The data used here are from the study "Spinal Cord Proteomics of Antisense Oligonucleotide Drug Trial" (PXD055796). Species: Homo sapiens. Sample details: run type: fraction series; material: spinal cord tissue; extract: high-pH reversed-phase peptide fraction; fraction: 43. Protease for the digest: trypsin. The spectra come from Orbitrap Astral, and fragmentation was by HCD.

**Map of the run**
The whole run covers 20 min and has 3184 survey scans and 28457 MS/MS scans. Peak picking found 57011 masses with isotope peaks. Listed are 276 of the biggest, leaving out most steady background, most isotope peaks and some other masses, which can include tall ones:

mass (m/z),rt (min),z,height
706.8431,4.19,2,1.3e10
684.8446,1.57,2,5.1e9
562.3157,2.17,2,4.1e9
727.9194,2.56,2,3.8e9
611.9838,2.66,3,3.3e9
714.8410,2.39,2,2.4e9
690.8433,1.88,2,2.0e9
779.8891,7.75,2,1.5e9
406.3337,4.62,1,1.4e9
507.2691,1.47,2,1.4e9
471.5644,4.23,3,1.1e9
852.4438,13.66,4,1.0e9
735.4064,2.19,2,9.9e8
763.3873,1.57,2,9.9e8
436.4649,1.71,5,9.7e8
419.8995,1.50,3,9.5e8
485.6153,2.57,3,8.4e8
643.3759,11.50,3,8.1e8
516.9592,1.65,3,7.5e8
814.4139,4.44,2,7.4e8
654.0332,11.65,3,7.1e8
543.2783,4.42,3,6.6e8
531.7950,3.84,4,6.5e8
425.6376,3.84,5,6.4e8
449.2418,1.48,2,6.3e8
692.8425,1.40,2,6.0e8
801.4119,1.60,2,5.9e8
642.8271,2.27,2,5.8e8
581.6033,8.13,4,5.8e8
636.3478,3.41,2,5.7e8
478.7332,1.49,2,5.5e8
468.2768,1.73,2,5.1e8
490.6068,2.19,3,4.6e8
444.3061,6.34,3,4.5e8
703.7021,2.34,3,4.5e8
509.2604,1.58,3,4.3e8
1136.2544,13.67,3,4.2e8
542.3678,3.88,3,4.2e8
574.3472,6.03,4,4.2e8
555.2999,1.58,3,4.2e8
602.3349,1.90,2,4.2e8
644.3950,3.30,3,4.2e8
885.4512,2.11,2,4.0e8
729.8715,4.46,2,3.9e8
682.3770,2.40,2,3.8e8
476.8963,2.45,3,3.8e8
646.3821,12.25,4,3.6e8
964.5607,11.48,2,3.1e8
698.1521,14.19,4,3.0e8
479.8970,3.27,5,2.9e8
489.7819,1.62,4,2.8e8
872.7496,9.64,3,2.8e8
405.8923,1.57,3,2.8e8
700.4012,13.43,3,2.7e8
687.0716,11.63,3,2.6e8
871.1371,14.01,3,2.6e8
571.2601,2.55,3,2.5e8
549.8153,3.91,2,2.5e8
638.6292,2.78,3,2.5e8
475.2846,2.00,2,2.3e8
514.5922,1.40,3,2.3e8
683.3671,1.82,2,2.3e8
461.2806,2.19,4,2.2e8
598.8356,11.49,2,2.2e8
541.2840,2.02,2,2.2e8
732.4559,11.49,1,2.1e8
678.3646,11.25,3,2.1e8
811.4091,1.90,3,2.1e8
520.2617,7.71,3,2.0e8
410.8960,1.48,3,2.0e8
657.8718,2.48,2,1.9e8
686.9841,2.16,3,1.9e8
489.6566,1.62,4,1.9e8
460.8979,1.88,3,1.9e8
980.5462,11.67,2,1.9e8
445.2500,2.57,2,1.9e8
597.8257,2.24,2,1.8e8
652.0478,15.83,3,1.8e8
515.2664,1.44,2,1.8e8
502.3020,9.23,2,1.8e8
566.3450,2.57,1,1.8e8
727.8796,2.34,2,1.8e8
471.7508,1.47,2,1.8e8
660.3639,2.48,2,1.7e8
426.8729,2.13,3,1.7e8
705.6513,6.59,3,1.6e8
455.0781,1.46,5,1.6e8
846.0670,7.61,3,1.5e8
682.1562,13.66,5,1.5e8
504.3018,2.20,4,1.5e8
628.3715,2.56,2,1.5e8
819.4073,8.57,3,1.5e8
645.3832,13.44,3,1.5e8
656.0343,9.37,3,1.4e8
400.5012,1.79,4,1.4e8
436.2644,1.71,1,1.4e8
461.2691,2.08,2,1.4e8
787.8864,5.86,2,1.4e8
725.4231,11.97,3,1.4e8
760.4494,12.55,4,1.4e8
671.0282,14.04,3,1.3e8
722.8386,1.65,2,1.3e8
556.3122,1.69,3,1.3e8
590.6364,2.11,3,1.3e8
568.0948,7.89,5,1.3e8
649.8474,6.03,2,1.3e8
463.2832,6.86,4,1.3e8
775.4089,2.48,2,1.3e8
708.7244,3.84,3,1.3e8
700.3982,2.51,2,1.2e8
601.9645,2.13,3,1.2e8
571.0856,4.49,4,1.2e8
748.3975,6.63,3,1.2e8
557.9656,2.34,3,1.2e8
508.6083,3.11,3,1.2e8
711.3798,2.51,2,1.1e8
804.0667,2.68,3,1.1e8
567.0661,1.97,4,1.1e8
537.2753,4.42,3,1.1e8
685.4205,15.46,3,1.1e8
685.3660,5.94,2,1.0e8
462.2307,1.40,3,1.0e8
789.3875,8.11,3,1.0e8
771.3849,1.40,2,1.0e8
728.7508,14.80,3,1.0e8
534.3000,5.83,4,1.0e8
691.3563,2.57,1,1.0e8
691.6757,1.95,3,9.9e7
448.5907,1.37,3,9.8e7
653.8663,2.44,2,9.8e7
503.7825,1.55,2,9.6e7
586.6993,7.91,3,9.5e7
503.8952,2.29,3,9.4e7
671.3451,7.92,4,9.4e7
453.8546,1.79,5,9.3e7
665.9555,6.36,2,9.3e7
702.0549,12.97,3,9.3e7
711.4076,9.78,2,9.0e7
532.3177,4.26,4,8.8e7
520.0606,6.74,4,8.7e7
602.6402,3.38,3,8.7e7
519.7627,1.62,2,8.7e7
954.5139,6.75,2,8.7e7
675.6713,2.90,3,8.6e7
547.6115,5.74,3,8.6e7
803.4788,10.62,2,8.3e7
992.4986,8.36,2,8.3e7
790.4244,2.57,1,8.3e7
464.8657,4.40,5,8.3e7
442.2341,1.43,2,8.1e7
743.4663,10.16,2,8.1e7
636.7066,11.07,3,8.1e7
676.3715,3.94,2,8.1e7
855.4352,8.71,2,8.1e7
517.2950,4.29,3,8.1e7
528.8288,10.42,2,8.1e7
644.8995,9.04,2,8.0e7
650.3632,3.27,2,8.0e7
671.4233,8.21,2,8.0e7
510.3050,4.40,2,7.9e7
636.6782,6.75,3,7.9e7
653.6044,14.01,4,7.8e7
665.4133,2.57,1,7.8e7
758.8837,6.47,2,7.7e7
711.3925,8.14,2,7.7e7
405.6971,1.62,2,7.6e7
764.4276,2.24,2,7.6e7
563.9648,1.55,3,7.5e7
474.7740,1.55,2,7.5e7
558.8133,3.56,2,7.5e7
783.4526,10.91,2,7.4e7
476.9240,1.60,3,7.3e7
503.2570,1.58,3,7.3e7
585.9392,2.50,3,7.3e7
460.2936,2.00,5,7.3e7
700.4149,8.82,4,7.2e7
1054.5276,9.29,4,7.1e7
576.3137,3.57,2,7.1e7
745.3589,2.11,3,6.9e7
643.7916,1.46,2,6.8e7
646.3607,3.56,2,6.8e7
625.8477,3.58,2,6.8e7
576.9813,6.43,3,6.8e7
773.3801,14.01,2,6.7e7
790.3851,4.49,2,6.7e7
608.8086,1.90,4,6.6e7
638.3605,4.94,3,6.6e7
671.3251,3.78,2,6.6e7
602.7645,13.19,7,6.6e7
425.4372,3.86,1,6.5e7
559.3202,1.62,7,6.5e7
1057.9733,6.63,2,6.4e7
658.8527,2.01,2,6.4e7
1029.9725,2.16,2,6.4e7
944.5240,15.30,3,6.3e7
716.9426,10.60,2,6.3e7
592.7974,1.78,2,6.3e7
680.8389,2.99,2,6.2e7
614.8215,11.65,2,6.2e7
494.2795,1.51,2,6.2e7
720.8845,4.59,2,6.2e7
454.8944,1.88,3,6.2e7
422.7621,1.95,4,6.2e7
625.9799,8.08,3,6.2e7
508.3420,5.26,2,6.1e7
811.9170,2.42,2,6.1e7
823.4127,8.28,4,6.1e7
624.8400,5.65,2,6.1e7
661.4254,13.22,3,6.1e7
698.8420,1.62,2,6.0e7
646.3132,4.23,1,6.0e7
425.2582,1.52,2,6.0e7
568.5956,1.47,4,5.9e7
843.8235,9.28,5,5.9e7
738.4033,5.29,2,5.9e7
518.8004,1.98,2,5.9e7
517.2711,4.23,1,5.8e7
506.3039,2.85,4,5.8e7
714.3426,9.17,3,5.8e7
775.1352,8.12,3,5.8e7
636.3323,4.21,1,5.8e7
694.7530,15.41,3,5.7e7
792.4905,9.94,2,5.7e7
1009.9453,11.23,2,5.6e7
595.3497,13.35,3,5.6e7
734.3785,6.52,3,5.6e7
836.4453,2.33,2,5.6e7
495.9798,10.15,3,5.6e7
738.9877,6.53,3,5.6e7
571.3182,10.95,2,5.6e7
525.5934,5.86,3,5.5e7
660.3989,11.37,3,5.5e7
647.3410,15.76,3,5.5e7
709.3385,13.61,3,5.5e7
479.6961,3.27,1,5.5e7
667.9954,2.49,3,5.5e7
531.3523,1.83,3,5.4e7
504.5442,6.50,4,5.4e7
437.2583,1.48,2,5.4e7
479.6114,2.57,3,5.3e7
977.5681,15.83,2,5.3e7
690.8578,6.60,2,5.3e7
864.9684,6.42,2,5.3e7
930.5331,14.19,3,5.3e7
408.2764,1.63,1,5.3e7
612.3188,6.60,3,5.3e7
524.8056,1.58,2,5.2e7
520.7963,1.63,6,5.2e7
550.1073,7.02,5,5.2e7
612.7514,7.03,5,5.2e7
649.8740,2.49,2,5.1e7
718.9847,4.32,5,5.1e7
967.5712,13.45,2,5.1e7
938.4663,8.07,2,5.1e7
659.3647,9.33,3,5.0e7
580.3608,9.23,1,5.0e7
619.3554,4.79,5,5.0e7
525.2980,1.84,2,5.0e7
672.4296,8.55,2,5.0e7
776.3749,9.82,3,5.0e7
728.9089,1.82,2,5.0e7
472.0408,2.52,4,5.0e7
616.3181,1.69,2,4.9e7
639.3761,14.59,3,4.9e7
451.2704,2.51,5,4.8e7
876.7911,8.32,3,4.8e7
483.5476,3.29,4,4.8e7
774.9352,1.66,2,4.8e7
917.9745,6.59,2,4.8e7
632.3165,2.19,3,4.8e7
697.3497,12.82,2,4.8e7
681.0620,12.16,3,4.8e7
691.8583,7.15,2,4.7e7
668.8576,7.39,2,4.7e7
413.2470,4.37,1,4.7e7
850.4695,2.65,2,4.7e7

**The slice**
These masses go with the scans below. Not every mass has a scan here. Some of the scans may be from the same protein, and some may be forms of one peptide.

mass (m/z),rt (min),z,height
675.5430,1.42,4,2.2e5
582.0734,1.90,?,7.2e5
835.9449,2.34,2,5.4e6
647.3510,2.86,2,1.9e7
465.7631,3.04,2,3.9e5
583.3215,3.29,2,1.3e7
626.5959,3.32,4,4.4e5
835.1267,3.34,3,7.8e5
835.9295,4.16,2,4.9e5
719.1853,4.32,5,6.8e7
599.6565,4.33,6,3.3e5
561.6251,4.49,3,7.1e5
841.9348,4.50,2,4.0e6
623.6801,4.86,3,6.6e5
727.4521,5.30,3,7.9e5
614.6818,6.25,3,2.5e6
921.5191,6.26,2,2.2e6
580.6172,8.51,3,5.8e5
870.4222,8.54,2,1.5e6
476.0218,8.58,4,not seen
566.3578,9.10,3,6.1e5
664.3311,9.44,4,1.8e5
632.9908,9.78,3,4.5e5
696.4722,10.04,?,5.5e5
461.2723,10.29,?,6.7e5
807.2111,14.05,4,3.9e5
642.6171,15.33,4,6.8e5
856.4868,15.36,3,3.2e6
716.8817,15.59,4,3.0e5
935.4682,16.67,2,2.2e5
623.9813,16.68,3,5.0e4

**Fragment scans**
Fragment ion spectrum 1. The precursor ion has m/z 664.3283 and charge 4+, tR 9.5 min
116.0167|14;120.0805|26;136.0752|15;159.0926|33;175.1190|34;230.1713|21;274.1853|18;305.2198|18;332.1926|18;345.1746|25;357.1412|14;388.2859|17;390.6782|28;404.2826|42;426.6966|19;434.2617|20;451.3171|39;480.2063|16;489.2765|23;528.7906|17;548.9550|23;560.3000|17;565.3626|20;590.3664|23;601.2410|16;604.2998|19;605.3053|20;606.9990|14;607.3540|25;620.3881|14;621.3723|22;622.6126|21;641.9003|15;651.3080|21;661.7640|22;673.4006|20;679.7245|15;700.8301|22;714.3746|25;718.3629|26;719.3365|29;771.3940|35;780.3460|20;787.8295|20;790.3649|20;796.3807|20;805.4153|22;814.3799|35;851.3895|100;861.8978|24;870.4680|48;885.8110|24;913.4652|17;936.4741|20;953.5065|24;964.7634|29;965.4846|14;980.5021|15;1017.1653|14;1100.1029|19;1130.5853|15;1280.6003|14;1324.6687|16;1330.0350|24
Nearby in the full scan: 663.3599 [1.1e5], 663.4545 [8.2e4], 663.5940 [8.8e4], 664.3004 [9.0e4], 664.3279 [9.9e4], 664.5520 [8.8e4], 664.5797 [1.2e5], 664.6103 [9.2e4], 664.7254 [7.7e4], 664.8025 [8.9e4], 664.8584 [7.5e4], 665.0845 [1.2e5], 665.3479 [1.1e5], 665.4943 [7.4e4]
Interpreted peaks:
  175.1190 y1
  274.1853 y2
  434.2617 b1
  651.3080 b3
  714.3746 y6
  771.3940 y7
  780.3460 b4
  796.3807 y15 2+
  851.3895 b5
  870.4680 y8
  953.5065 y9-CH4SO
  1130.5853 y10
Candidate sequences:
1. [TMTpro]-EGC[Carbamidomethyl]EAIVDTGTSLM[Oxidation]VGPVDEVR - 99%
Source protein: Cathepsin D (CTSD, P07339)

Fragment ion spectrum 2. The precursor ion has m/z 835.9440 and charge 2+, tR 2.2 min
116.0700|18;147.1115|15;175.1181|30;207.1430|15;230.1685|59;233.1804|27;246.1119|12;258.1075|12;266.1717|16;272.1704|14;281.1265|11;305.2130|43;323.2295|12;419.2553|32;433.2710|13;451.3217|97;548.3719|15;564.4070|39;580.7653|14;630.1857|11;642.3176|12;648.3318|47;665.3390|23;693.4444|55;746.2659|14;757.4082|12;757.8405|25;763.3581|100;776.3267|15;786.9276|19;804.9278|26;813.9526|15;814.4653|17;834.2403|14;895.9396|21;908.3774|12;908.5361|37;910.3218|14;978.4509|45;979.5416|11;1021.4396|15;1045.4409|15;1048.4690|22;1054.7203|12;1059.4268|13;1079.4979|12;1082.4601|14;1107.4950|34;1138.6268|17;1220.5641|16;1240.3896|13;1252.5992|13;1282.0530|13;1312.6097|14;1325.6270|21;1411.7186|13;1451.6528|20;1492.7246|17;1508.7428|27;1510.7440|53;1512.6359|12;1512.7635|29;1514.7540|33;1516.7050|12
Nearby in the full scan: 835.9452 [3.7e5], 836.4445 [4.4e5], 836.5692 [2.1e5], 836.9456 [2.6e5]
Interpreted peaks:
  258.1075 int GAE
  305.2130 cleaved tag
  419.2553 b1
  451.3217 y1
  564.4070 y2
  648.3318 b3
  693.4444 y3
  763.3581 b4
  908.5361 y6
  978.4509 b7
  1079.4979 a8
  1107.4950 b8
  1220.5641 b9
Candidate sequences:
1. [TMTpro]-NNDDSGAEIK[TMTpro] - 99%
Source protein: Isoform 2 of Myomegalin (PDE4DIP, Q5VU43-2) (or a close relative)

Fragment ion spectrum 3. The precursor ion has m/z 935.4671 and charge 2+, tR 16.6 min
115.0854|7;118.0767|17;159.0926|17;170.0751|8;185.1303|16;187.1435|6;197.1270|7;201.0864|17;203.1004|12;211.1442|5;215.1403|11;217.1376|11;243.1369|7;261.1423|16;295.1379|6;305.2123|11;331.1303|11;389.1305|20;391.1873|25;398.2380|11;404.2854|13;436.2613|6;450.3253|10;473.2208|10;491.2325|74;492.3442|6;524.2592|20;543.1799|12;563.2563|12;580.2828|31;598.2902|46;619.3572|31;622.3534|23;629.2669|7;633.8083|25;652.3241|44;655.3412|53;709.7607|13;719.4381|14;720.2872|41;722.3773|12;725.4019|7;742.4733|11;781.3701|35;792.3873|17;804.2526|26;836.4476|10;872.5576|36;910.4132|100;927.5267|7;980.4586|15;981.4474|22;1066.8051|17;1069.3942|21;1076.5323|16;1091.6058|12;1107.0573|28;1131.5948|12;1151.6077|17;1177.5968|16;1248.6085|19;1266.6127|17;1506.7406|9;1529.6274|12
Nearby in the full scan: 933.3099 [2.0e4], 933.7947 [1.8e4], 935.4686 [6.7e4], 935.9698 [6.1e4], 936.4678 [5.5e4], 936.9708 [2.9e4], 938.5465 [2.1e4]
Interpreted peaks:
  243.1369 y2-H2O
  261.1423 y2
  305.2123 cleaved tag
  473.2208 y4-H2O
  491.2325 y4
  652.3241 b3
  781.3701 b4
  910.4132 b5
  981.4474 b6
  1076.5323 b7-H2O
  1248.6085 b9-H2O
  1266.6127 b9
Candidate sequences:
1. [TMTpro]-SEMEEALTAITEEL - 99%
Source protein: Neurofilament medium polypeptide (NEFM, P07197)

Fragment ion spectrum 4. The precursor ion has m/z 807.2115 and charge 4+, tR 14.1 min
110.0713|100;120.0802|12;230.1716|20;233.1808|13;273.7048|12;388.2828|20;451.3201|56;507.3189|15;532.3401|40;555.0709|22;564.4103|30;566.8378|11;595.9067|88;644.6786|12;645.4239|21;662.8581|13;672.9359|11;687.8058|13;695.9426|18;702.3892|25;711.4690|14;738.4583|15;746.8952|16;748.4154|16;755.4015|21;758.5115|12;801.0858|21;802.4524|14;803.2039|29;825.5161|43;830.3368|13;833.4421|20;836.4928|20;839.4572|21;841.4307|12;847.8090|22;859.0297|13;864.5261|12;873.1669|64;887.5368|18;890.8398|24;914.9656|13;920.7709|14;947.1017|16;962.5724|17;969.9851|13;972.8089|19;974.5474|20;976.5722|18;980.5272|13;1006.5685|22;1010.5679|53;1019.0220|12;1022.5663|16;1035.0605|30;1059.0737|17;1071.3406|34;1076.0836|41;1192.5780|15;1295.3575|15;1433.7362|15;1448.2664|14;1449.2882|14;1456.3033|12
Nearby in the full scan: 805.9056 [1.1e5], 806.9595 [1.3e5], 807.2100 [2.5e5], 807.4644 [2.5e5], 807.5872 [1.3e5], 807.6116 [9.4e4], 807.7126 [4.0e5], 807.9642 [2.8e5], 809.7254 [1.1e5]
Interpreted peaks:
  110.0713 Imm-H
  120.0802 Imm-F
  451.3201 y1
  532.3401 b2
  564.4103 y2
  595.9067 b5 2+
  645.4239 b3
  672.9359 b7 2+
  711.4690 y3
  746.8952 y10-NH3 2+
  755.4015 y10 2+
  758.5115 b4
  825.5161 y4
  859.0297 b11 2+
  887.5368 b12 2+
  962.5724 y5
  969.9851 y15 2+
  1010.5679 b14 2+
  1076.0836 b15 2+
Candidate sequences:
1. [TMTpro]-NLILK[TMTpro]PGGSLDGMDMLHNFLK[TMTpro] - 99%
Source protein: Neurolysin, mitochondrial (NLN, Q9BYT8)

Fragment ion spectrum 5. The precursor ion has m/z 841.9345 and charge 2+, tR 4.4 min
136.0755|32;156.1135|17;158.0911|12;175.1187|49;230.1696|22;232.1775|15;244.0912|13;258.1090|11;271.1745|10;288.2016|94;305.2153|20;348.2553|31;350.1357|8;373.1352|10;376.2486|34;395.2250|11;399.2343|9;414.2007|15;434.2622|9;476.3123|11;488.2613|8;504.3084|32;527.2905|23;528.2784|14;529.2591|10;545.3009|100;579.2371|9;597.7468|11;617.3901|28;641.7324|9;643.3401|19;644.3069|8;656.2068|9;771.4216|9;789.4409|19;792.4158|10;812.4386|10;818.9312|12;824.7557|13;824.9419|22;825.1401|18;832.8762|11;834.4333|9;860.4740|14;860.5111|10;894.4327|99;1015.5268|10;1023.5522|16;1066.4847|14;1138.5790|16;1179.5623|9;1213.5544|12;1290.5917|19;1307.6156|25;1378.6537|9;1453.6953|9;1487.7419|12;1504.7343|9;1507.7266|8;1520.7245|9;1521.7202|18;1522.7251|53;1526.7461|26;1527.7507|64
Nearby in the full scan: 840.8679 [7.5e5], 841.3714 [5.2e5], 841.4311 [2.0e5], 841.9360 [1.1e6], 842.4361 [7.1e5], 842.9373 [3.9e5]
Interpreted peaks:
  136.0755 Imm-Y
  158.0911 y1-NH3
  175.1187 y1
  244.0912 int DQ
  258.1090 int QE
  271.1745 y2-NH3
  288.2016 y2
  305.2153 cleaved tag
  348.2553 a1
  350.1357 int DAY
  373.1352 int DQE
  376.2486 b1
  399.2343 y3-H2O
  414.2007 int QLGD
  476.3123 a2
  504.3084 b2
  527.2905 y4-H2O
  528.2784 y4-NH3
  545.3009 y4
  617.3901 b3
  771.4216 b5-H2O
  789.4409 b5
  860.4740 b6
  894.4327 y7
  1023.5522 b7
  1066.4847 y9
  1138.5790 b8
  1179.5623 y10
  1290.5917 y11-NH3
  1307.6156 y11
  1378.6537 b10-NH3
Candidate sequences:
1. [TMTpro]-AQLGDAYDQEIR - 99%
Source protein: Neurofilament medium polypeptide (NEFM, P07197)

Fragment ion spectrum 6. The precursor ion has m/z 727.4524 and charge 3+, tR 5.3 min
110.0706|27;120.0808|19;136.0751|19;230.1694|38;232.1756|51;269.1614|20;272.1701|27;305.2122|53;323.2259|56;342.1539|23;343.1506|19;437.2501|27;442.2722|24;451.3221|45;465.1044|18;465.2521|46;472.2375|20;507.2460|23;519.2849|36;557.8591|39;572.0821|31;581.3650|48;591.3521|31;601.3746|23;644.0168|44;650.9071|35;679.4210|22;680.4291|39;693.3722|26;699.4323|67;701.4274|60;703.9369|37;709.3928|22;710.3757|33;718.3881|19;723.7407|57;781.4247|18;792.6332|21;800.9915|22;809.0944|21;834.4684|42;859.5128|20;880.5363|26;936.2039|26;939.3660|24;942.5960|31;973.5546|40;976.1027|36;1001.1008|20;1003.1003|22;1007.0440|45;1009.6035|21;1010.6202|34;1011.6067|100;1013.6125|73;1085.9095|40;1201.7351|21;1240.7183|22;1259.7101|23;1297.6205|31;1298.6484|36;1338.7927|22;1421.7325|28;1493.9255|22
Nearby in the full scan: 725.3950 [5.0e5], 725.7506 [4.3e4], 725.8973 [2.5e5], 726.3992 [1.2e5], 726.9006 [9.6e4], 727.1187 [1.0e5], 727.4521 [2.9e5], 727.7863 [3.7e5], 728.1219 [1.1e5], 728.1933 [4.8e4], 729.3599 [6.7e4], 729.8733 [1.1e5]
Interpreted peaks:
  136.0751 Imm-Y
  305.2122 cleaved tag
  451.3221 y1
  557.8591 b4 2+
  581.3650 b2
  601.3746 b5 2+
  650.9071 b6 2+
  680.4291 y3
  701.4274 b7 2+
  880.5363 y5
  1201.7351 b5
Candidate sequences:
1. [TMTpro]-YITK[TMTpro]SVTVTQK[TMTpro] - 99%
Source protein: Neurofilament medium polypeptide (NEFM, P07197)

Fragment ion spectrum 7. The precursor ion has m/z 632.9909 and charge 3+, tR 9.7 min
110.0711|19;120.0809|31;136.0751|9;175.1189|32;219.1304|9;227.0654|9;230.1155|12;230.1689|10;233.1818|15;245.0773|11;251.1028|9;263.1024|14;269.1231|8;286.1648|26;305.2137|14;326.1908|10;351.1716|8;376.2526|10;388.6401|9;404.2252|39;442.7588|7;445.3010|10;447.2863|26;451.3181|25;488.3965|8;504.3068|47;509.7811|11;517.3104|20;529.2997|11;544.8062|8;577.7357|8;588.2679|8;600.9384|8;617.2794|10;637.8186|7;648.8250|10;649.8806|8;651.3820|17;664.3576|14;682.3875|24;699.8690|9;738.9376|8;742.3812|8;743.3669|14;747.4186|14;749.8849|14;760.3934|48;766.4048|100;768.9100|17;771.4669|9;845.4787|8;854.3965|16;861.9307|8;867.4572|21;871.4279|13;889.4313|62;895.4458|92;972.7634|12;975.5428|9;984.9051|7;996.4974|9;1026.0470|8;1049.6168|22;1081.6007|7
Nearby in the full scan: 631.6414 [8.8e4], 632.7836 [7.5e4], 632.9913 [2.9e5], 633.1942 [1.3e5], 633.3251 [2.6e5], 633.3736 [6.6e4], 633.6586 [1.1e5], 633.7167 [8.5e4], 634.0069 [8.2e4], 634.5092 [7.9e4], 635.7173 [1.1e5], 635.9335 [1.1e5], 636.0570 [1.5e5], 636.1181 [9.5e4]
Interpreted peaks:
  120.0809 Imm-F
  175.1189 y1
  227.0654 int DE-H2O
  230.1155 int TQ
  245.0773 int DE
  263.1024 int FD
  305.2137 cleaved tag
  376.2526 b1
  404.2252 y3
  447.2863 b2
  504.3068 b3
  517.3104 y4
  651.3820 b4
  742.3812 y6-H2O
  743.3669 y6-NH3
  760.3934 y6
  766.4048 b5
  867.4572 a6
  871.4279 y7-H2O
  889.4313 y7
  895.4458 b6
Candidate sequences:
1. [TMTpro]-AAGFDEIEQDLTQR - 99%
Source protein: Antiviral innate immune response receptor RIG-I (RIGI, O95786)

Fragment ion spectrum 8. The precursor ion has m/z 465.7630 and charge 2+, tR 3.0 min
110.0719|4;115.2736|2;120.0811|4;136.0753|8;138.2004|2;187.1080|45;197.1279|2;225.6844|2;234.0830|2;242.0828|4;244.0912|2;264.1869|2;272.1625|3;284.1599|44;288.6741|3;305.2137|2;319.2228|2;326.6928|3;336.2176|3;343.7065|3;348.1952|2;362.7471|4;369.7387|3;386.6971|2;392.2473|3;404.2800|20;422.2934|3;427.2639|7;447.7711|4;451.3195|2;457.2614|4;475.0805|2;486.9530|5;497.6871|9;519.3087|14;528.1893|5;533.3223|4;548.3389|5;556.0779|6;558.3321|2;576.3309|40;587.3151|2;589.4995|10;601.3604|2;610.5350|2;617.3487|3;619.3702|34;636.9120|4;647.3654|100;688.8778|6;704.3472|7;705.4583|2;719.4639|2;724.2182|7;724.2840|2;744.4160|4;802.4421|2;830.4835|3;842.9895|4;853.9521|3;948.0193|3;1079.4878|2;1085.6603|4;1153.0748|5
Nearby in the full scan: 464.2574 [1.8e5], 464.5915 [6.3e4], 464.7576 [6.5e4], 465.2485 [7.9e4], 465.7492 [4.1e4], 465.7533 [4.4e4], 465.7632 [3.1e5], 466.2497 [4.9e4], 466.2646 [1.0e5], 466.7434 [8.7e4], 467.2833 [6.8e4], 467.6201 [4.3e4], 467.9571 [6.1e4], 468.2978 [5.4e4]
Interpreted peaks:
  187.1080 y2
  244.0912 int EGG
  284.1599 y3
  305.2137 cleaved tag
  404.2800 b1
  533.3223 b2
  619.3702 a4
  647.3654 b4
  744.4160 b5
Candidate sequences:
1. [TMTpro]-VEGGPAP - 65%
Source protein: Lymphocyte-specific protein 1 (LSP1, P33241), if the peptide is right

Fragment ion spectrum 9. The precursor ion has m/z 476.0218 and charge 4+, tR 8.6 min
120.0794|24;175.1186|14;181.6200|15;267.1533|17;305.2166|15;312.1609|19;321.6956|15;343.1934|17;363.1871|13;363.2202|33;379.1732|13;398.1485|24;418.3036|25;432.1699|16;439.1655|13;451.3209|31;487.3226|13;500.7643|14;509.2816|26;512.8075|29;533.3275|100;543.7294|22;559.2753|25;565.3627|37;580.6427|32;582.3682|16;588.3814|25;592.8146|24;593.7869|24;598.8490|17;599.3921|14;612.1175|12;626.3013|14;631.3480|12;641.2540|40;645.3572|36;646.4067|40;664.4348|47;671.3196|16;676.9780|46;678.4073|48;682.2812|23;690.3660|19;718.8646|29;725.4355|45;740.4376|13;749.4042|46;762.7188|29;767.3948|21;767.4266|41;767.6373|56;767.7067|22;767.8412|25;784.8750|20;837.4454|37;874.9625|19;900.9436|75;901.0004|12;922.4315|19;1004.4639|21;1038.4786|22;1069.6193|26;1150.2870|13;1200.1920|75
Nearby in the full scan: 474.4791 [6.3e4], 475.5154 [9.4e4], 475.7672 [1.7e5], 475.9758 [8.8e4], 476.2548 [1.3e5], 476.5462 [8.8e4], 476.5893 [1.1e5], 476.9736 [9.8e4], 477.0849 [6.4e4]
Interpreted peaks:
  305.2166 cleaved tag
  363.2202 y3 2+
  418.3036 b1
  451.3209 y1
  512.8075 y5 2+
  533.3275 b2
  588.3814 y2
  592.8146 y6 2+
  646.4067 b3
  725.4355 y3
Candidate sequences:
1. [TMTpro]-LDIAC[Carbamidomethyl]WIHHK[TMTpro] - 99%
Source protein: Cathepsin D (CTSD, P07339)

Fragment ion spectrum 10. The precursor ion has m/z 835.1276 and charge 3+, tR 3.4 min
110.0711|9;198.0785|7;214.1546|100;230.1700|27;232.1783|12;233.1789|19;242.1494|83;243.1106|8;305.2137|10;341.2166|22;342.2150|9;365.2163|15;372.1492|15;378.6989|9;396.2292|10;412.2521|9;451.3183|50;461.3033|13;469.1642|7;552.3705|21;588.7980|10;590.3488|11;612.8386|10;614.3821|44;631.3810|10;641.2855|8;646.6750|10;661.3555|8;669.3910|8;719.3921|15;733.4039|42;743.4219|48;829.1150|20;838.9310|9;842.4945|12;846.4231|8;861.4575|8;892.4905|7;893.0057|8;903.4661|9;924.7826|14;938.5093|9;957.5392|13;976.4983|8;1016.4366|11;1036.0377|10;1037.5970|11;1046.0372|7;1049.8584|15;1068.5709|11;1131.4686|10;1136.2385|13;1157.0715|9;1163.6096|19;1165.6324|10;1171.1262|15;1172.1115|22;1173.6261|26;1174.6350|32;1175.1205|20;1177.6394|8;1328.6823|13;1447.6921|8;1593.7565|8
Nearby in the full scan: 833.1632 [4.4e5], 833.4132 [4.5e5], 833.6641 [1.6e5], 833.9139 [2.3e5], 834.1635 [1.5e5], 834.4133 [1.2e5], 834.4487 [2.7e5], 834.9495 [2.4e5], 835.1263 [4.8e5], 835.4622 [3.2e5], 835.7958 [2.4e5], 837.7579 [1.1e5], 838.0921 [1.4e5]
Interpreted peaks:
  305.2137 cleaved tag
  396.2292 y4-H2O 2+
  451.3183 y1
  552.3705 y2
  590.3488 b3
  669.3910 b7 2+
  719.3921 b4
  829.1150 precursor-H2O 3+
  893.0057 y10 2+
  903.4661 b11-NH3 2+
  938.5093 y5
  976.4983 b12 2+
  1037.5970 y6
Candidate sequences:
1. [TMTpro]-GEVEGK[TMTpro]EEVEQETK[TMTpro] - 98%
Source protein: Neurofilament medium polypeptide (NEFM, P07197)

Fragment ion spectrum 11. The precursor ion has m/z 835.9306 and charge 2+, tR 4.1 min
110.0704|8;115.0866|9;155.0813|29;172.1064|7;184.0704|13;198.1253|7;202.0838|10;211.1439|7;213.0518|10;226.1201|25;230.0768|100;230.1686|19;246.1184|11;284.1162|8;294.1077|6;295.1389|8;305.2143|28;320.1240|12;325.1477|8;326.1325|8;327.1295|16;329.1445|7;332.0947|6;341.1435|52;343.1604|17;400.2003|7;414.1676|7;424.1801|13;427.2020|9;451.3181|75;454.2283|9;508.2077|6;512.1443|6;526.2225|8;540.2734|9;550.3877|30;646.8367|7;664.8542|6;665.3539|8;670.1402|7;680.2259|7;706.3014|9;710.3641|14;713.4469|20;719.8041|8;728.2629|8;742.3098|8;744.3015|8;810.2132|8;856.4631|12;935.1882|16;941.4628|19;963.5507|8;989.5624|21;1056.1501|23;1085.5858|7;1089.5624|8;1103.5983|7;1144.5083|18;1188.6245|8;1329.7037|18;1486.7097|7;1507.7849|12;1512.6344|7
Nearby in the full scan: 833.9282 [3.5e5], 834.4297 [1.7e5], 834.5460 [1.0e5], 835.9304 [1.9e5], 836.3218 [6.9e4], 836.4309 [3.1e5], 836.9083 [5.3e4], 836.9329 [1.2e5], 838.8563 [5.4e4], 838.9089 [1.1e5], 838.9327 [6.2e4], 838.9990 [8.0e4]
Interpreted peaks: none
Candidate sequences: no peptide assigned

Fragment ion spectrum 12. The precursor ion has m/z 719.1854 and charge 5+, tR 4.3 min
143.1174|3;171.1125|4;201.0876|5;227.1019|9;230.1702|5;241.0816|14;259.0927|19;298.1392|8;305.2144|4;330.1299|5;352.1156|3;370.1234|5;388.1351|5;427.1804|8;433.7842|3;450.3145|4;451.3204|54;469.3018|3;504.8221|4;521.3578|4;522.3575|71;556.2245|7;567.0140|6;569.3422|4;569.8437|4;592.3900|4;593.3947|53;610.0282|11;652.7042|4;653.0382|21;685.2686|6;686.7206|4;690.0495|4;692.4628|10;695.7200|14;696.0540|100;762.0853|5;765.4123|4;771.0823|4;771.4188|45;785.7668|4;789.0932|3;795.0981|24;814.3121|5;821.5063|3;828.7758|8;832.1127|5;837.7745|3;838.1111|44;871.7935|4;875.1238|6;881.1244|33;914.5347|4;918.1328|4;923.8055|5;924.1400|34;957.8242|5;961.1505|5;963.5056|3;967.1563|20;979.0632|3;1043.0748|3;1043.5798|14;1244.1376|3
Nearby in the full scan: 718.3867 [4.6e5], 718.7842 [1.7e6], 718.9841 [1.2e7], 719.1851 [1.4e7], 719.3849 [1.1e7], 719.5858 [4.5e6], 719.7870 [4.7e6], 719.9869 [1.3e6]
Interpreted peaks:
  143.1174 int VA-CO
  171.1125 int VA
  201.0876 int EA
  227.1019 int EP
  241.0816 int EE-H2O
  259.0927 int EE
  298.1392 int PEA
  305.2144 cleaved tag
  330.1299 int AEE
  370.1234 int EEE-H2O
  388.1351 int EEE
  427.1804 int EPEA
  433.7842 b2 2+
  451.3204 y1
  469.3018 b3 2+
  504.8221 b4 2+
  522.3575 y2
  556.2245 int PEAEE
  567.0140 b7 3+
  569.3422 b5 2+
  569.8437 b5 2+ isotope
  593.3947 y3
  610.0282 b8 3+
  653.0382 b9 3+
  685.2686 int PEAEEE
  692.4628 y4
  696.0540 b10 3+
  771.4188 b12 3+
  795.0981 b13 3+
  821.5063 y5
  838.1111 b14 3+
  881.1244 b15 3+
  914.5347 b8 2+
  924.1400 b16 3+
  967.1563 b17 3+
  979.0632 b9 2+
  1043.5798 b10 2+
Candidate sequences:
1. [TMTpro]-K[TMTpro]EAAEEK[TMTpro]EEEPEAEEEEVAAK[TMTpro] isolated at M+1 - 99%
Source protein: Neurofilament medium polypeptide (NEFM, P07197)

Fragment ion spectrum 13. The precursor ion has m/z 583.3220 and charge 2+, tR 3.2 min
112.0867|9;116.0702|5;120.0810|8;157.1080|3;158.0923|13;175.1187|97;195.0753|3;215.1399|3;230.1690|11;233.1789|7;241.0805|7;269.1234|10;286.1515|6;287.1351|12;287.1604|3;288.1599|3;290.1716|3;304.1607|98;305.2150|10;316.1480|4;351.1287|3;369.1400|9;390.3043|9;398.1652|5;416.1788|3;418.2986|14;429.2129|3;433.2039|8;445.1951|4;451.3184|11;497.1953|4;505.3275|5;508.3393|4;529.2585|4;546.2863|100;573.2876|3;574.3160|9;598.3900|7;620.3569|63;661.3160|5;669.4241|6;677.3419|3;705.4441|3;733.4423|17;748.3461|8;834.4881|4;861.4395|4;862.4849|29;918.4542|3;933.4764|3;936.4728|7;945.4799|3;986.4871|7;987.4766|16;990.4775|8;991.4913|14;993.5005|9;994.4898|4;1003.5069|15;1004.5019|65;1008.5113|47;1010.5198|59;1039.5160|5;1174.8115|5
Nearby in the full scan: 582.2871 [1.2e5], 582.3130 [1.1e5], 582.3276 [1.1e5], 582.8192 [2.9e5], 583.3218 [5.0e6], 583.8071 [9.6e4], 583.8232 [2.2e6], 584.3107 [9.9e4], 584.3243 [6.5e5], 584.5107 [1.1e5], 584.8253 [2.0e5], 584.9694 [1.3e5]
Interpreted peaks:
  112.0867 Imm-R-NH3
  157.1080 y1-H2O
  158.0923 y1-NH3
  175.1187 y1
  286.1515 y2-H2O
  287.1351 y2-NH3
  304.1607 y2
  305.2150 cleaved tag
  316.1480 int SDI
  390.3043 a1
  416.1788 y3-NH3
  418.2986 b1
  433.2039 y3
  445.1951 int SDIE
  505.3275 b2
  529.2585 y4-NH3
  546.2863 y4
  574.3160 precursor-H2O 2+
  620.3569 b3
  661.3160 y5
  705.4441 a4
  733.4423 b4
  748.3461 y6
  834.4881 a5
  862.4849 b5
Candidate sequences:
1. [TMTpro]-LSDIEER - 70%
2. [TMTpro]-ISDLEER - 25%
The sequence fits with Ile and with Leu.
Source protein: Neurofilament medium polypeptide (NEFM, P07197) (or a close relative)

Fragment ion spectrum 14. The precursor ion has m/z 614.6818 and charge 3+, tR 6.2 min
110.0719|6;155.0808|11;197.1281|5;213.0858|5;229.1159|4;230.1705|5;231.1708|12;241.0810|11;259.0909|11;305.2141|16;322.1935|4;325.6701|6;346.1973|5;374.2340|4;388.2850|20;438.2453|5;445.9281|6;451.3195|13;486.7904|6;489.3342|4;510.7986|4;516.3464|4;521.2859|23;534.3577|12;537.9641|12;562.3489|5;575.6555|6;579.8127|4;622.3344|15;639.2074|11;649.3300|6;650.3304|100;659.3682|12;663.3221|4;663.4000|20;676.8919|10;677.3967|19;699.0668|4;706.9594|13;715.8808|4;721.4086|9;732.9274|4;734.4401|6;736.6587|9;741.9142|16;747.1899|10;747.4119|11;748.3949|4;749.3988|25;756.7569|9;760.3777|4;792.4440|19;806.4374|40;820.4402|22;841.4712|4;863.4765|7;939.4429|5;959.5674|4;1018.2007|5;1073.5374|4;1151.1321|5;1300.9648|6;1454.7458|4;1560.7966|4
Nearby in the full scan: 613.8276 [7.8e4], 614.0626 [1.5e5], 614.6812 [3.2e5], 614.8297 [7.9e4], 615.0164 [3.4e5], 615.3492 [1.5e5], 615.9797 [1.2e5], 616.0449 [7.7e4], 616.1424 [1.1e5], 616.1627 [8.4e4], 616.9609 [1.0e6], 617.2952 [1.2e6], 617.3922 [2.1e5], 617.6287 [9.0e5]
Interpreted peaks:
  229.1159 int EV
  231.1708 y2
  241.0810 int EE-H2O
  259.0909 int EE
  305.2141 cleaved tag
  516.3464 int TK[TMTpro]-H2O
  521.2859 b2
  534.3577 int TK[TMTpro]
  562.3489 int K[TMTpro]E
  622.3344 a3
  650.3304 b3
  663.4000 int TK[TMTpro]E
  677.3967 b7 2+
  721.4086 a4
  734.4401 int ATK[TMTpro]E
  741.9142 b8 2+
  749.3988 b4
  792.4440 a5
  806.4374 b9 2+
  820.4402 b5
Candidate sequences:
1. [TMTpro]-SEEVATK[TMTpro]EELV - 99%
Source protein: Neurofilament medium polypeptide (NEFM, P07197)

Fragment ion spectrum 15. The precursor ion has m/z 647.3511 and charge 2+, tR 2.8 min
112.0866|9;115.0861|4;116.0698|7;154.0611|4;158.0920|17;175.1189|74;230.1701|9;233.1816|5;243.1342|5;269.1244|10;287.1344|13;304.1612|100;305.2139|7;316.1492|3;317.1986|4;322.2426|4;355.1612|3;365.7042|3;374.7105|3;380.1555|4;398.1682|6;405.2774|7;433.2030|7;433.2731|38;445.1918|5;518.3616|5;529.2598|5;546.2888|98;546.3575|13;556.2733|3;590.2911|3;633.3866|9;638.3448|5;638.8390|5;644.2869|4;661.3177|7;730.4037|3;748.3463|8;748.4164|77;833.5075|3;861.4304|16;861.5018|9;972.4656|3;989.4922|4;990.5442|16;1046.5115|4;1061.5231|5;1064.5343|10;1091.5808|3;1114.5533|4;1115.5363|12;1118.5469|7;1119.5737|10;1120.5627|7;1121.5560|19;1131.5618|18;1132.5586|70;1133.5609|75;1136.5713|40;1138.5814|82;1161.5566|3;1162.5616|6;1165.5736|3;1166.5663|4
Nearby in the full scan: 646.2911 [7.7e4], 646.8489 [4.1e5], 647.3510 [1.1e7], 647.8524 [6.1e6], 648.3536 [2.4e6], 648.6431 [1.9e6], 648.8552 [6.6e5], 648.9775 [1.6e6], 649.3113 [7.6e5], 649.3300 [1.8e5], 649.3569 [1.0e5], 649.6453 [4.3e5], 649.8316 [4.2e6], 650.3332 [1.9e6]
Interpreted peaks:
  112.0866 Imm-R-NH3
  158.0920 y1-NH3
  175.1189 y1
  243.1342 int IE
  287.1344 y2-NH3
  304.1612 y2
  305.2139 cleaved tag
  316.1492 int LSD
  405.2774 a1
  433.2030 y3
  433.2731 b1
  445.1918 int SDIE
  518.3616 a2
  529.2598 y4-NH3
  546.2888 y4
  546.3575 b2
  633.3866 b3
  638.3448 precursor-H2O 2+
  638.8390 precursor-NH3 2+
  644.2869 y5-NH3
  661.3177 y5
  730.4037 b4-H2O
  748.3463 y6
  748.4164 b4
  833.5075 a5
  861.4304 y7
  861.5018 b5
  990.5442 b6
Candidate sequences:
1. [TMTpro]-QLSDIEER - 99%
Source protein: Neurofilament medium polypeptide (NEFM, P07197)

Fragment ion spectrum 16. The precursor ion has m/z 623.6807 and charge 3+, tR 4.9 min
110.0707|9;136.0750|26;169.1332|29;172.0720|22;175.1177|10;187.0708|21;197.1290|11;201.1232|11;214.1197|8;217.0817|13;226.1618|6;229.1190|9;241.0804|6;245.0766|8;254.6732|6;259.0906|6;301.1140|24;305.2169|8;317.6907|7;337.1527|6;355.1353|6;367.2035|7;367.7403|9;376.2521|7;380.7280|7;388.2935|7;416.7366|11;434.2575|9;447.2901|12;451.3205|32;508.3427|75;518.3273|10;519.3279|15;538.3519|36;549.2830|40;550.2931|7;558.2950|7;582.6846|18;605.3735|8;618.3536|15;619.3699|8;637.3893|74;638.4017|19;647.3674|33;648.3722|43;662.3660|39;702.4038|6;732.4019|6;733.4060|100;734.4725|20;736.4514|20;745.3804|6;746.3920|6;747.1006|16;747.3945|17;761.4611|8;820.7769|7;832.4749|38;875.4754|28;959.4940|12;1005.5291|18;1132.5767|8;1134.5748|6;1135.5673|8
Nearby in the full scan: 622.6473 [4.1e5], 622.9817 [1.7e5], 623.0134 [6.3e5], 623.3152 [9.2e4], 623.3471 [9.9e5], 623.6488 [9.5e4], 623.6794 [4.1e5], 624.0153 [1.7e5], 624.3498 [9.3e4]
Interpreted peaks:
  172.0720 int NG
  187.0708 int GE
  201.1232 int DI-CO
  214.1197 int VN
  226.1618 y1 2+
  229.1190 int DI
  254.6732 y2 2+
  301.1140 int NGE
  305.2169 cleaved tag
  434.2575 b1
  451.3205 y1
  508.3427 y2
  549.2830 b2
  619.3699 y3-H2O
  637.3893 y3
  662.3660 b3
  733.4060 b4
  736.4514 y4
  832.4749 b5
  1132.5767 b8
Candidate sequences:
1. [TMTpro]-EDIAVNGEVEGK[TMTpro] isolated at M+1 - 99%
Source protein: Neurofilament medium polypeptide (NEFM, P07197)

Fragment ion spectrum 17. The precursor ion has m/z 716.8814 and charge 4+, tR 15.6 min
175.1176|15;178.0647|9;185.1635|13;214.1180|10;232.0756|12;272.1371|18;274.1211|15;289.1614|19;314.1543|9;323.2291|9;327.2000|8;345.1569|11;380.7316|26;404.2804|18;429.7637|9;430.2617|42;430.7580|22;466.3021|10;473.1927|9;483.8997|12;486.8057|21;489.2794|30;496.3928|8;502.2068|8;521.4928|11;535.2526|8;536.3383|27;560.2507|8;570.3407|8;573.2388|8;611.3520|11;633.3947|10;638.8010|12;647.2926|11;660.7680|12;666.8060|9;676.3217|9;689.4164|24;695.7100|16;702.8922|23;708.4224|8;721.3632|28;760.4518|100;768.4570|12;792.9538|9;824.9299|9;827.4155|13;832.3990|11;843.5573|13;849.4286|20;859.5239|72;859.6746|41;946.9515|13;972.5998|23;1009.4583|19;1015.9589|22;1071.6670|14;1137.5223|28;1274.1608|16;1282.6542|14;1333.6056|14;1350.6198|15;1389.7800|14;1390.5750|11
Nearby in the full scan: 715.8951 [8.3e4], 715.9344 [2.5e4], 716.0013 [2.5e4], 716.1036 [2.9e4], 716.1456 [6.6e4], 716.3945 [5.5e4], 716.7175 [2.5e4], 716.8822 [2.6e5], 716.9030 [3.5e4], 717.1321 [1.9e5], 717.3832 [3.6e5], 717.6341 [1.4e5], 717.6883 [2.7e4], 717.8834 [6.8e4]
Interpreted peaks:
  175.1176 y1
  214.1180 int VN
  232.0756 int C[Carbamidomethyl]A
  272.1371 y2-NH3
  274.1211 int LC[Carbamidomethyl]
  289.1614 y2
  345.1569 int LC[Carbamidomethyl]A
  404.2804 b1
  489.2794 y4
  560.2507 y9-H2O 2+
  638.8010 y11-NH3 2+
  647.2926 y11 2+
  666.8060 y12-H2O 2+
  689.4164 b4
  721.3632 y6
  760.4518 b5
  832.3990 y7-NH3
  849.4286 y7
  859.5239 b6
  946.9515 y17 2+
  972.5998 b7
  1009.4583 y8
  1071.6670 b8
  1137.5223 y9
  1333.6056 y12-NH3
  1350.6198 y12
Candidate sequences:
1. [TMTpro]-VLDGAVLVLC[Carbamidomethyl]AVGGVQC[Carbamidomethyl]QTMTVNR - 99%
Source protein: Elongation factor G, mitochondrial (GFM1, Q96RP9)

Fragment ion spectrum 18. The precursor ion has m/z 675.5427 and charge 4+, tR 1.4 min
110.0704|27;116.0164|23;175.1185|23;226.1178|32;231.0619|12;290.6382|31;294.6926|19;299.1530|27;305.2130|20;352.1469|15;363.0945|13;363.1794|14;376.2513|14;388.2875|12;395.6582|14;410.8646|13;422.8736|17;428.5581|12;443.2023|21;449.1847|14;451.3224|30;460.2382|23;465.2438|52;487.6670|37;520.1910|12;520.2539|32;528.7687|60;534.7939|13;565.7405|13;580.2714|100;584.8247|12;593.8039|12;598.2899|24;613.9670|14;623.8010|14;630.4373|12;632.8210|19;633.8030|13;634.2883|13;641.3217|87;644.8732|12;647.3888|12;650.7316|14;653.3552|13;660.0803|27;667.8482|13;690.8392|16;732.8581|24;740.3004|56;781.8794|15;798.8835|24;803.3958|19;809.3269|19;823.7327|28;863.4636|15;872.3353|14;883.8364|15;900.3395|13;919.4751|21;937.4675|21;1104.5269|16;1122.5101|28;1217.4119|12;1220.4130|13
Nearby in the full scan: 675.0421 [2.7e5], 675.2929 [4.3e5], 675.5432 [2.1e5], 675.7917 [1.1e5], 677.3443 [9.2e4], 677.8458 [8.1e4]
Interpreted peaks:
  110.0704 Imm-H
  294.6926 y2 2+
  305.2130 cleaved tag
  363.0945 int C[Carbamidomethyl]SD
  363.1794 int PQH
  451.3224 y1
  460.2382 y5 2+
  465.2438 b1
  520.2539 y6-NH3 2+
  528.7687 y6 2+
  580.2714 b2
  632.8210 y8-NH3 2+
  641.3217 y8 2+
  740.3004 b3
  872.3353 a4
  900.3395 b4
  919.4751 y5
  1217.4119 b7
Candidate sequences:
1. [TMTpro]-C[Carbamidomethyl]DC[Carbamidomethyl]C[Carbamidomethyl]SDDQAPQHGC[Carbamidomethyl]NHK[TMTpro] isolated at M+2 - 99%
Source protein: Isoform 2 of Myomegalin (PDE4DIP, Q5VU43-2) (or a close relative)

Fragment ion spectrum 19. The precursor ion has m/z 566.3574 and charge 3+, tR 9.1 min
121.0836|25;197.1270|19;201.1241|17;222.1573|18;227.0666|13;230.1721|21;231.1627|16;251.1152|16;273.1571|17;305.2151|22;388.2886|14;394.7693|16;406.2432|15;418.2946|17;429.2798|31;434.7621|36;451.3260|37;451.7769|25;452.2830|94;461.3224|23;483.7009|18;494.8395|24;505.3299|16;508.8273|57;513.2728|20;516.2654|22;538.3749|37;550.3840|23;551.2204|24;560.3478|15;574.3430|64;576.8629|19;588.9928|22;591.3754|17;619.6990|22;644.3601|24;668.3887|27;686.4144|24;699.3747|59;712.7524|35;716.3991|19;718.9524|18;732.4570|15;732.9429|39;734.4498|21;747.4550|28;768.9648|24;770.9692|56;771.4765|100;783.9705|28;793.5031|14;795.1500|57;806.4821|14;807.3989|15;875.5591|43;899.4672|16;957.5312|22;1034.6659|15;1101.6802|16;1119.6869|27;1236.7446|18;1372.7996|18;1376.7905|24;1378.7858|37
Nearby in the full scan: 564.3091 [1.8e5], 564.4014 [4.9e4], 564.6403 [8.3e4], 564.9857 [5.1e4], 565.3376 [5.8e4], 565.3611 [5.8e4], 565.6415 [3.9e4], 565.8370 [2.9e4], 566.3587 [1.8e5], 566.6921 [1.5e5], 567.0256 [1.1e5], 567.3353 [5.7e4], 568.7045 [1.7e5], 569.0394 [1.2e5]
Interpreted peaks:
  231.1627 b1 2+
  305.2151 cleaved tag
  451.3260 y1
  452.2830 b5 2+
  461.3224 b1
  508.8273 b6 2+
  550.3840 y2
  560.3478 precursor-H2O 3+
  574.3430 b7 2+
  686.4144 b3-NH3
  1236.7446 y8
Candidate sequences:
1. [TMTpro]-REILSLMVK[TMTpro] - 90%
Source protein: TNF receptor-associated factor 6 (TRAF6, Q9Y4K3)

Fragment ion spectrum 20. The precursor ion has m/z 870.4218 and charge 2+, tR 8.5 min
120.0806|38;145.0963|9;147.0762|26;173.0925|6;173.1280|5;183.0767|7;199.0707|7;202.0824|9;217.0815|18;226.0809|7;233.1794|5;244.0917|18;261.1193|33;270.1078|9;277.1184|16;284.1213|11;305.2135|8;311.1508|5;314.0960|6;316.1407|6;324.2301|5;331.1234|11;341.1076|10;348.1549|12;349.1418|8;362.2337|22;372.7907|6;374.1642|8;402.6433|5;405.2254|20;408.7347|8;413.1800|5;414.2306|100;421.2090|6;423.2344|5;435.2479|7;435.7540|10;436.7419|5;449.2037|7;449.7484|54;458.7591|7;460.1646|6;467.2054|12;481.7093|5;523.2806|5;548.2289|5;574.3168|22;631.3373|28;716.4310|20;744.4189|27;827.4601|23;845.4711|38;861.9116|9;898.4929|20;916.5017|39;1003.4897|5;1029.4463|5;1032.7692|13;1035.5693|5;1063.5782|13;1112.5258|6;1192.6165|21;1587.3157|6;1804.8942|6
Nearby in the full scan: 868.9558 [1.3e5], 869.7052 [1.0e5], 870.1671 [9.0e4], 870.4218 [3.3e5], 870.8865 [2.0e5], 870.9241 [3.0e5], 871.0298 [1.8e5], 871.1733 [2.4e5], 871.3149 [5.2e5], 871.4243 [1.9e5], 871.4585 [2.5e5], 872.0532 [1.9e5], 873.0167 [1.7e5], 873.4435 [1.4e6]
Interpreted peaks:
  120.0806 Imm-F
  145.0963 int TA-CO
  147.0762 y1
  173.0925 int TA
  199.0707 int TD-H2O
  217.0815 int TD
  244.0917 y2-NH3
  261.1193 y2
  270.1078 int PDG
  277.1184 int FE
  305.2135 cleaved tag
  331.1234 int TDN
  348.1549 int AFE
  362.2337 b1
  449.2037 int TAFE
  460.1646 y4-NH3
  548.2289 y5
  574.3168 b3
  631.3373 b4
  716.4310 a5
  744.4189 b5
  827.4601 b6-H2O
  845.4711 b6
  861.9116 precursor-NH3 2+
  898.4929 b7-H2O
  916.5017 b7
  1063.5782 b8
  1192.6165 b9
Candidate sequences:
1. [TMTpro]-GPDGLTAFEATDNQ - 99%
Source protein: Myotrophin (MTPN, P58546)

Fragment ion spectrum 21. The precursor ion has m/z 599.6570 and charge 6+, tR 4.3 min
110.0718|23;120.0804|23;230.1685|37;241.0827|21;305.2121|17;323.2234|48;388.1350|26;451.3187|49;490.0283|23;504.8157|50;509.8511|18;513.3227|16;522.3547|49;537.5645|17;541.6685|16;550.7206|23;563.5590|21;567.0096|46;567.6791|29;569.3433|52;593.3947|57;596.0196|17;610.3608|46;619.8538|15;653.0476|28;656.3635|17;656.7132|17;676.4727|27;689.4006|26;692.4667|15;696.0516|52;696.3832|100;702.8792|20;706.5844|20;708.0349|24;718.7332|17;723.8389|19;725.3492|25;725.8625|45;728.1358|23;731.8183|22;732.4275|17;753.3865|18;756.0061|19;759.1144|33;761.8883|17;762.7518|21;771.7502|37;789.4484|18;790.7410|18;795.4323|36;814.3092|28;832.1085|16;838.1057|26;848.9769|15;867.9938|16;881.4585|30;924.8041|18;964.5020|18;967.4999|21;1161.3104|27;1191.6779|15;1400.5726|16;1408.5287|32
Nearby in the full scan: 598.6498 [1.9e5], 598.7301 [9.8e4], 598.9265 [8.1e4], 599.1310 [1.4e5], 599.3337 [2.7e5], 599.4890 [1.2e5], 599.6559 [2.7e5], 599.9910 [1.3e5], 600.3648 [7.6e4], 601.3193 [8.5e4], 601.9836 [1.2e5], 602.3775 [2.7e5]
Interpreted peaks:
  305.2121 cleaved tag
  388.1350 int EEE
  451.3187 y1
  504.8157 b4 2+
  522.3547 y2
  567.0096 b7 3+
  569.3433 b5 2+
  593.3947 y3
  653.0476 b9 3+
  692.4667 y4
  696.0516 b10 3+
  696.3832 b10 3+ isotope
  753.3865 y11 2+
  838.1057 b14 3+
Candidate sequences:
1. [TMTpro]-K[TMTpro]EAAEEK[TMTpro]EEEPEAEEEEVAAK[TMTpro] isolated at M+2 - 99%
Source protein: Neurofilament medium polypeptide (NEFM, P07197)

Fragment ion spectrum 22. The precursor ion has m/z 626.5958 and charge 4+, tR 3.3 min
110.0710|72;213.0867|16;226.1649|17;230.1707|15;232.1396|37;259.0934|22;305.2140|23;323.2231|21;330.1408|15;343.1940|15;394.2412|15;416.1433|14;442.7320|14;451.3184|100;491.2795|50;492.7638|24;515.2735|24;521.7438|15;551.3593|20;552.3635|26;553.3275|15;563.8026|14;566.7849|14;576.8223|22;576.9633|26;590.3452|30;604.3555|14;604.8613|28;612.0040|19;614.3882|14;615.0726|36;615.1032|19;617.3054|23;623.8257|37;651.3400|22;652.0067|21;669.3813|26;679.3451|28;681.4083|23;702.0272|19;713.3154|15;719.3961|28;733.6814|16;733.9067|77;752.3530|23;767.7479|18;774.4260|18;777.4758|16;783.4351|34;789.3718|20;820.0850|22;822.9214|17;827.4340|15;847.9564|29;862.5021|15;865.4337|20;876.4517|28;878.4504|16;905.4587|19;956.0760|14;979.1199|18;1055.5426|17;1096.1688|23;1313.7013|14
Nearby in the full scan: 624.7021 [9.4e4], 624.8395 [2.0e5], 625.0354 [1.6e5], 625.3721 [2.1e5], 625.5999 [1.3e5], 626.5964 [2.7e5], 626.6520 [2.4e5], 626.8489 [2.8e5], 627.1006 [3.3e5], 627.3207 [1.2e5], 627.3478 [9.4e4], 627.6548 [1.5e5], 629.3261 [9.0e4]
Same neutral mass as scan 10, at another charge and at about the same time. Shared peaks include scan 10's b3, b4, b7 2+, y1 and y2.
Interpreted peaks:
  226.1649 y1 2+
  305.2140 cleaved tag
  451.3184 y1
  491.2795 b2
  552.3635 y2
  590.3452 b3
  604.8613 b6 2+
  669.3813 b7 2+
  681.4083 y3
  719.3961 b4
  733.9067 b8 2+
  774.4260 b9-H2O 2+
  783.4351 b9 2+
  847.9564 b10 2+
Candidate sequences:
1. [TMTpro]-GEVEGK[TMTpro]EEVEQETK[TMTpro] - 99%
Source protein: Neurofilament medium polypeptide (NEFM, P07197)

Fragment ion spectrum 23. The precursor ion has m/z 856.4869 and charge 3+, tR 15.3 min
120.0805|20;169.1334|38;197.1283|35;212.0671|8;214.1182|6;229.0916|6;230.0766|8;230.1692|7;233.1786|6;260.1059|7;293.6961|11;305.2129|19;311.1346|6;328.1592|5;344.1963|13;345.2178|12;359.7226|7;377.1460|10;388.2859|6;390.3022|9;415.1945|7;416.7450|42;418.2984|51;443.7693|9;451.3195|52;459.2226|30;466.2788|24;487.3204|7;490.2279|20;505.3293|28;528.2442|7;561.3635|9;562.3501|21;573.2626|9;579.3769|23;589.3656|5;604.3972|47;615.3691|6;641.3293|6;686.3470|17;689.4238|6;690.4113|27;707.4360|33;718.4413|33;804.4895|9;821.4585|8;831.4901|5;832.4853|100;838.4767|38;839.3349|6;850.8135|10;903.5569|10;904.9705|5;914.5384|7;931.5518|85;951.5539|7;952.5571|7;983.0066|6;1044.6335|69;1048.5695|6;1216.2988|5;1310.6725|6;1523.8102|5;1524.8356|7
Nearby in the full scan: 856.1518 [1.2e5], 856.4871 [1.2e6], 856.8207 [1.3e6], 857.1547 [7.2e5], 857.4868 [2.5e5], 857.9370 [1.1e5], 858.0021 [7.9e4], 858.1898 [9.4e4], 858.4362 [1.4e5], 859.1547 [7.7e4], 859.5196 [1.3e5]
Interpreted peaks:
  120.0805 Imm-F
  169.1334 int PV-CO
  197.1283 int PV
  214.1182 int VN
  229.0916 int NN
  230.0766 int DN
  260.1059 int MQ
  305.2129 cleaved tag
  328.1592 int VNN
  344.1963 int PVF
  377.1460 int FDN
  390.3022 a1
  415.1945 int SVNN
  418.2984 b1
  451.3195 y1
  459.2226 int PVFD
  487.3204 b2-H2O
  490.2279 int FDNL
  505.3293 b2
  561.3635 y2-H2O
  562.3501 y2-NH3
  573.2626 int PVFDN
  579.3769 y2
  604.3972 b3
  686.3470 int PVFDNL
  689.4238 y3-H2O
  690.4113 y3-NH3
  707.4360 y3
  718.4413 b4
  804.4895 a5
  832.4853 b5
  838.4767 y4
  850.8135 precursor-NH3 3+
  903.5569 a6
  931.5518 b6
  951.5539 y5
  952.5571 y5 isotope
  1044.6335 b7
  1048.5695 y6-NH3
  1310.6725 y8-NH3
  1523.8102 y10
Candidate sequences:
1. [TMTpro]-ISVNNVLPVFDNLMQQK[TMTpro] - 99%
Source protein: Cathepsin D (CTSD, P07339)

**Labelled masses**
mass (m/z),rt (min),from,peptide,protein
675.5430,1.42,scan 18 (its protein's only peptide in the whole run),[TMTpro]-C[Carbamidomethyl]DC[Carbamidomethyl]C[Carbamidomethyl]SDDQAPQHGC[Carbamidomethyl]NHK[TMTpro] isolated at M+2,PDE4DIP (or a close relative) (rests on one peptide)
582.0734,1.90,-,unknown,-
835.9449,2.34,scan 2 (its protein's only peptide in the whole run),[TMTpro]-NNDDSGAEIK[TMTpro],PDE4DIP (or a close relative) (rests on one peptide)
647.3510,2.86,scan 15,[TMTpro]-QLSDIEER,NEFM
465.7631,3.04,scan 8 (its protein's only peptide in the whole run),[TMTpro]-VEGGPAP (uncertain),"LSP1, if the peptide is right (rests on one peptide)"
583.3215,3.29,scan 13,[TMTpro]-LSDIEER (I or L uncertain),NEFM (or a close relative)
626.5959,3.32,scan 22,[TMTpro]-GEVEGK[TMTpro]EEVEQETK[TMTpro],NEFM
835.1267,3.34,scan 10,[TMTpro]-GEVEGK[TMTpro]EEVEQETK[TMTpro],NEFM
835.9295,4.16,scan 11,unknown,-
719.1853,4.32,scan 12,[TMTpro]-K[TMTpro]EAAEEK[TMTpro]EEEPEAEEEEVAAK[TMTpro] isolated at M+1,NEFM
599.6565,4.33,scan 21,[TMTpro]-K[TMTpro]EAAEEK[TMTpro]EEEPEAEEEEVAAK[TMTpro] isolated at M+2,NEFM
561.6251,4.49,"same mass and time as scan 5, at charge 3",[TMTpro]-AQLGDAYDQEIR,NEFM
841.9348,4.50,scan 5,[TMTpro]-AQLGDAYDQEIR,NEFM
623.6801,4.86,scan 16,[TMTpro]-EDIAVNGEVEGK[TMTpro] isolated at M+1,NEFM
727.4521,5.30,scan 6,[TMTpro]-YITK[TMTpro]SVTVTQK[TMTpro],NEFM
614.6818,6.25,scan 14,[TMTpro]-SEEVATK[TMTpro]EELV,NEFM
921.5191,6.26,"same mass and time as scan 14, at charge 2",[TMTpro]-SEEVATK[TMTpro]EELV,NEFM
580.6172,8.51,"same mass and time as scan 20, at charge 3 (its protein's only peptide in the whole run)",[TMTpro]-GPDGLTAFEATDNQ,MTPN (rests on one peptide)
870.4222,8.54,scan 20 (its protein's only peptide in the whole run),[TMTpro]-GPDGLTAFEATDNQ,MTPN (rests on one peptide)
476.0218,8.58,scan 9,[TMTpro]-LDIAC[Carbamidomethyl]WIHHK[TMTpro],CTSD
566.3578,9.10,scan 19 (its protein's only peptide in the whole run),[TMTpro]-REILSLMVK[TMTpro],TRAF6 (rests on one peptide)
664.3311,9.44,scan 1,[TMTpro]-EGC[Carbamidomethyl]EAIVDTGTSLM[Oxidation]VGPVDEVR,CTSD
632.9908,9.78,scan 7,[TMTpro]-AAGFDEIEQDLTQR,RIGI
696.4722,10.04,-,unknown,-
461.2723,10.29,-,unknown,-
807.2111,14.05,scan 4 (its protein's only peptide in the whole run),[TMTpro]-NLILK[TMTpro]PGGSLDGMDMLHNFLK[TMTpro],NLN (rests on one peptide)
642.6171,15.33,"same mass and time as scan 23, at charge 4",[TMTpro]-ISVNNVLPVFDNLMQQK[TMTpro],CTSD
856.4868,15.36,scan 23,[TMTpro]-ISVNNVLPVFDNLMQQK[TMTpro],CTSD
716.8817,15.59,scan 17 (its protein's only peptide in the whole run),[TMTpro]-VLDGAVLVLC[Carbamidomethyl]AVGGVQC[Carbamidomethyl]QTMTVNR,GFM1 (rests on one peptide)
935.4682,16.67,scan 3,[TMTpro]-SEMEEALTAITEEL,NEFM
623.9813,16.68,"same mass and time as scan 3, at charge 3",[TMTpro]-SEMEEALTAITEEL,NEFM

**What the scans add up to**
- Scans 1, 9 and 23: 3 peptides of Cathepsin D (CTSD, P07339). These scans cover residues 113-122, 206-222 and 288-309 of its 412 residues.
- Scans 2 and 18: 2 peptides of Isoform 2 of Myomegalin (PDE4DIP, Q5VU43-2). These scans cover residues 100-109 and 271-287 of its 1132 residues. Each could also come from a close relative.
- Scans 3, 5, 6, 10, 12, 13, 14, 15, 16, 21 and 22: 9 peptides of Neurofilament medium polypeptide (NEFM, P07197). These scans cover residues 144-155, 344-351, 467-480, 489-509, 592-602, 798-817 and 872-882 of its 916 residues. 1 of the peptides could also come from a close relative.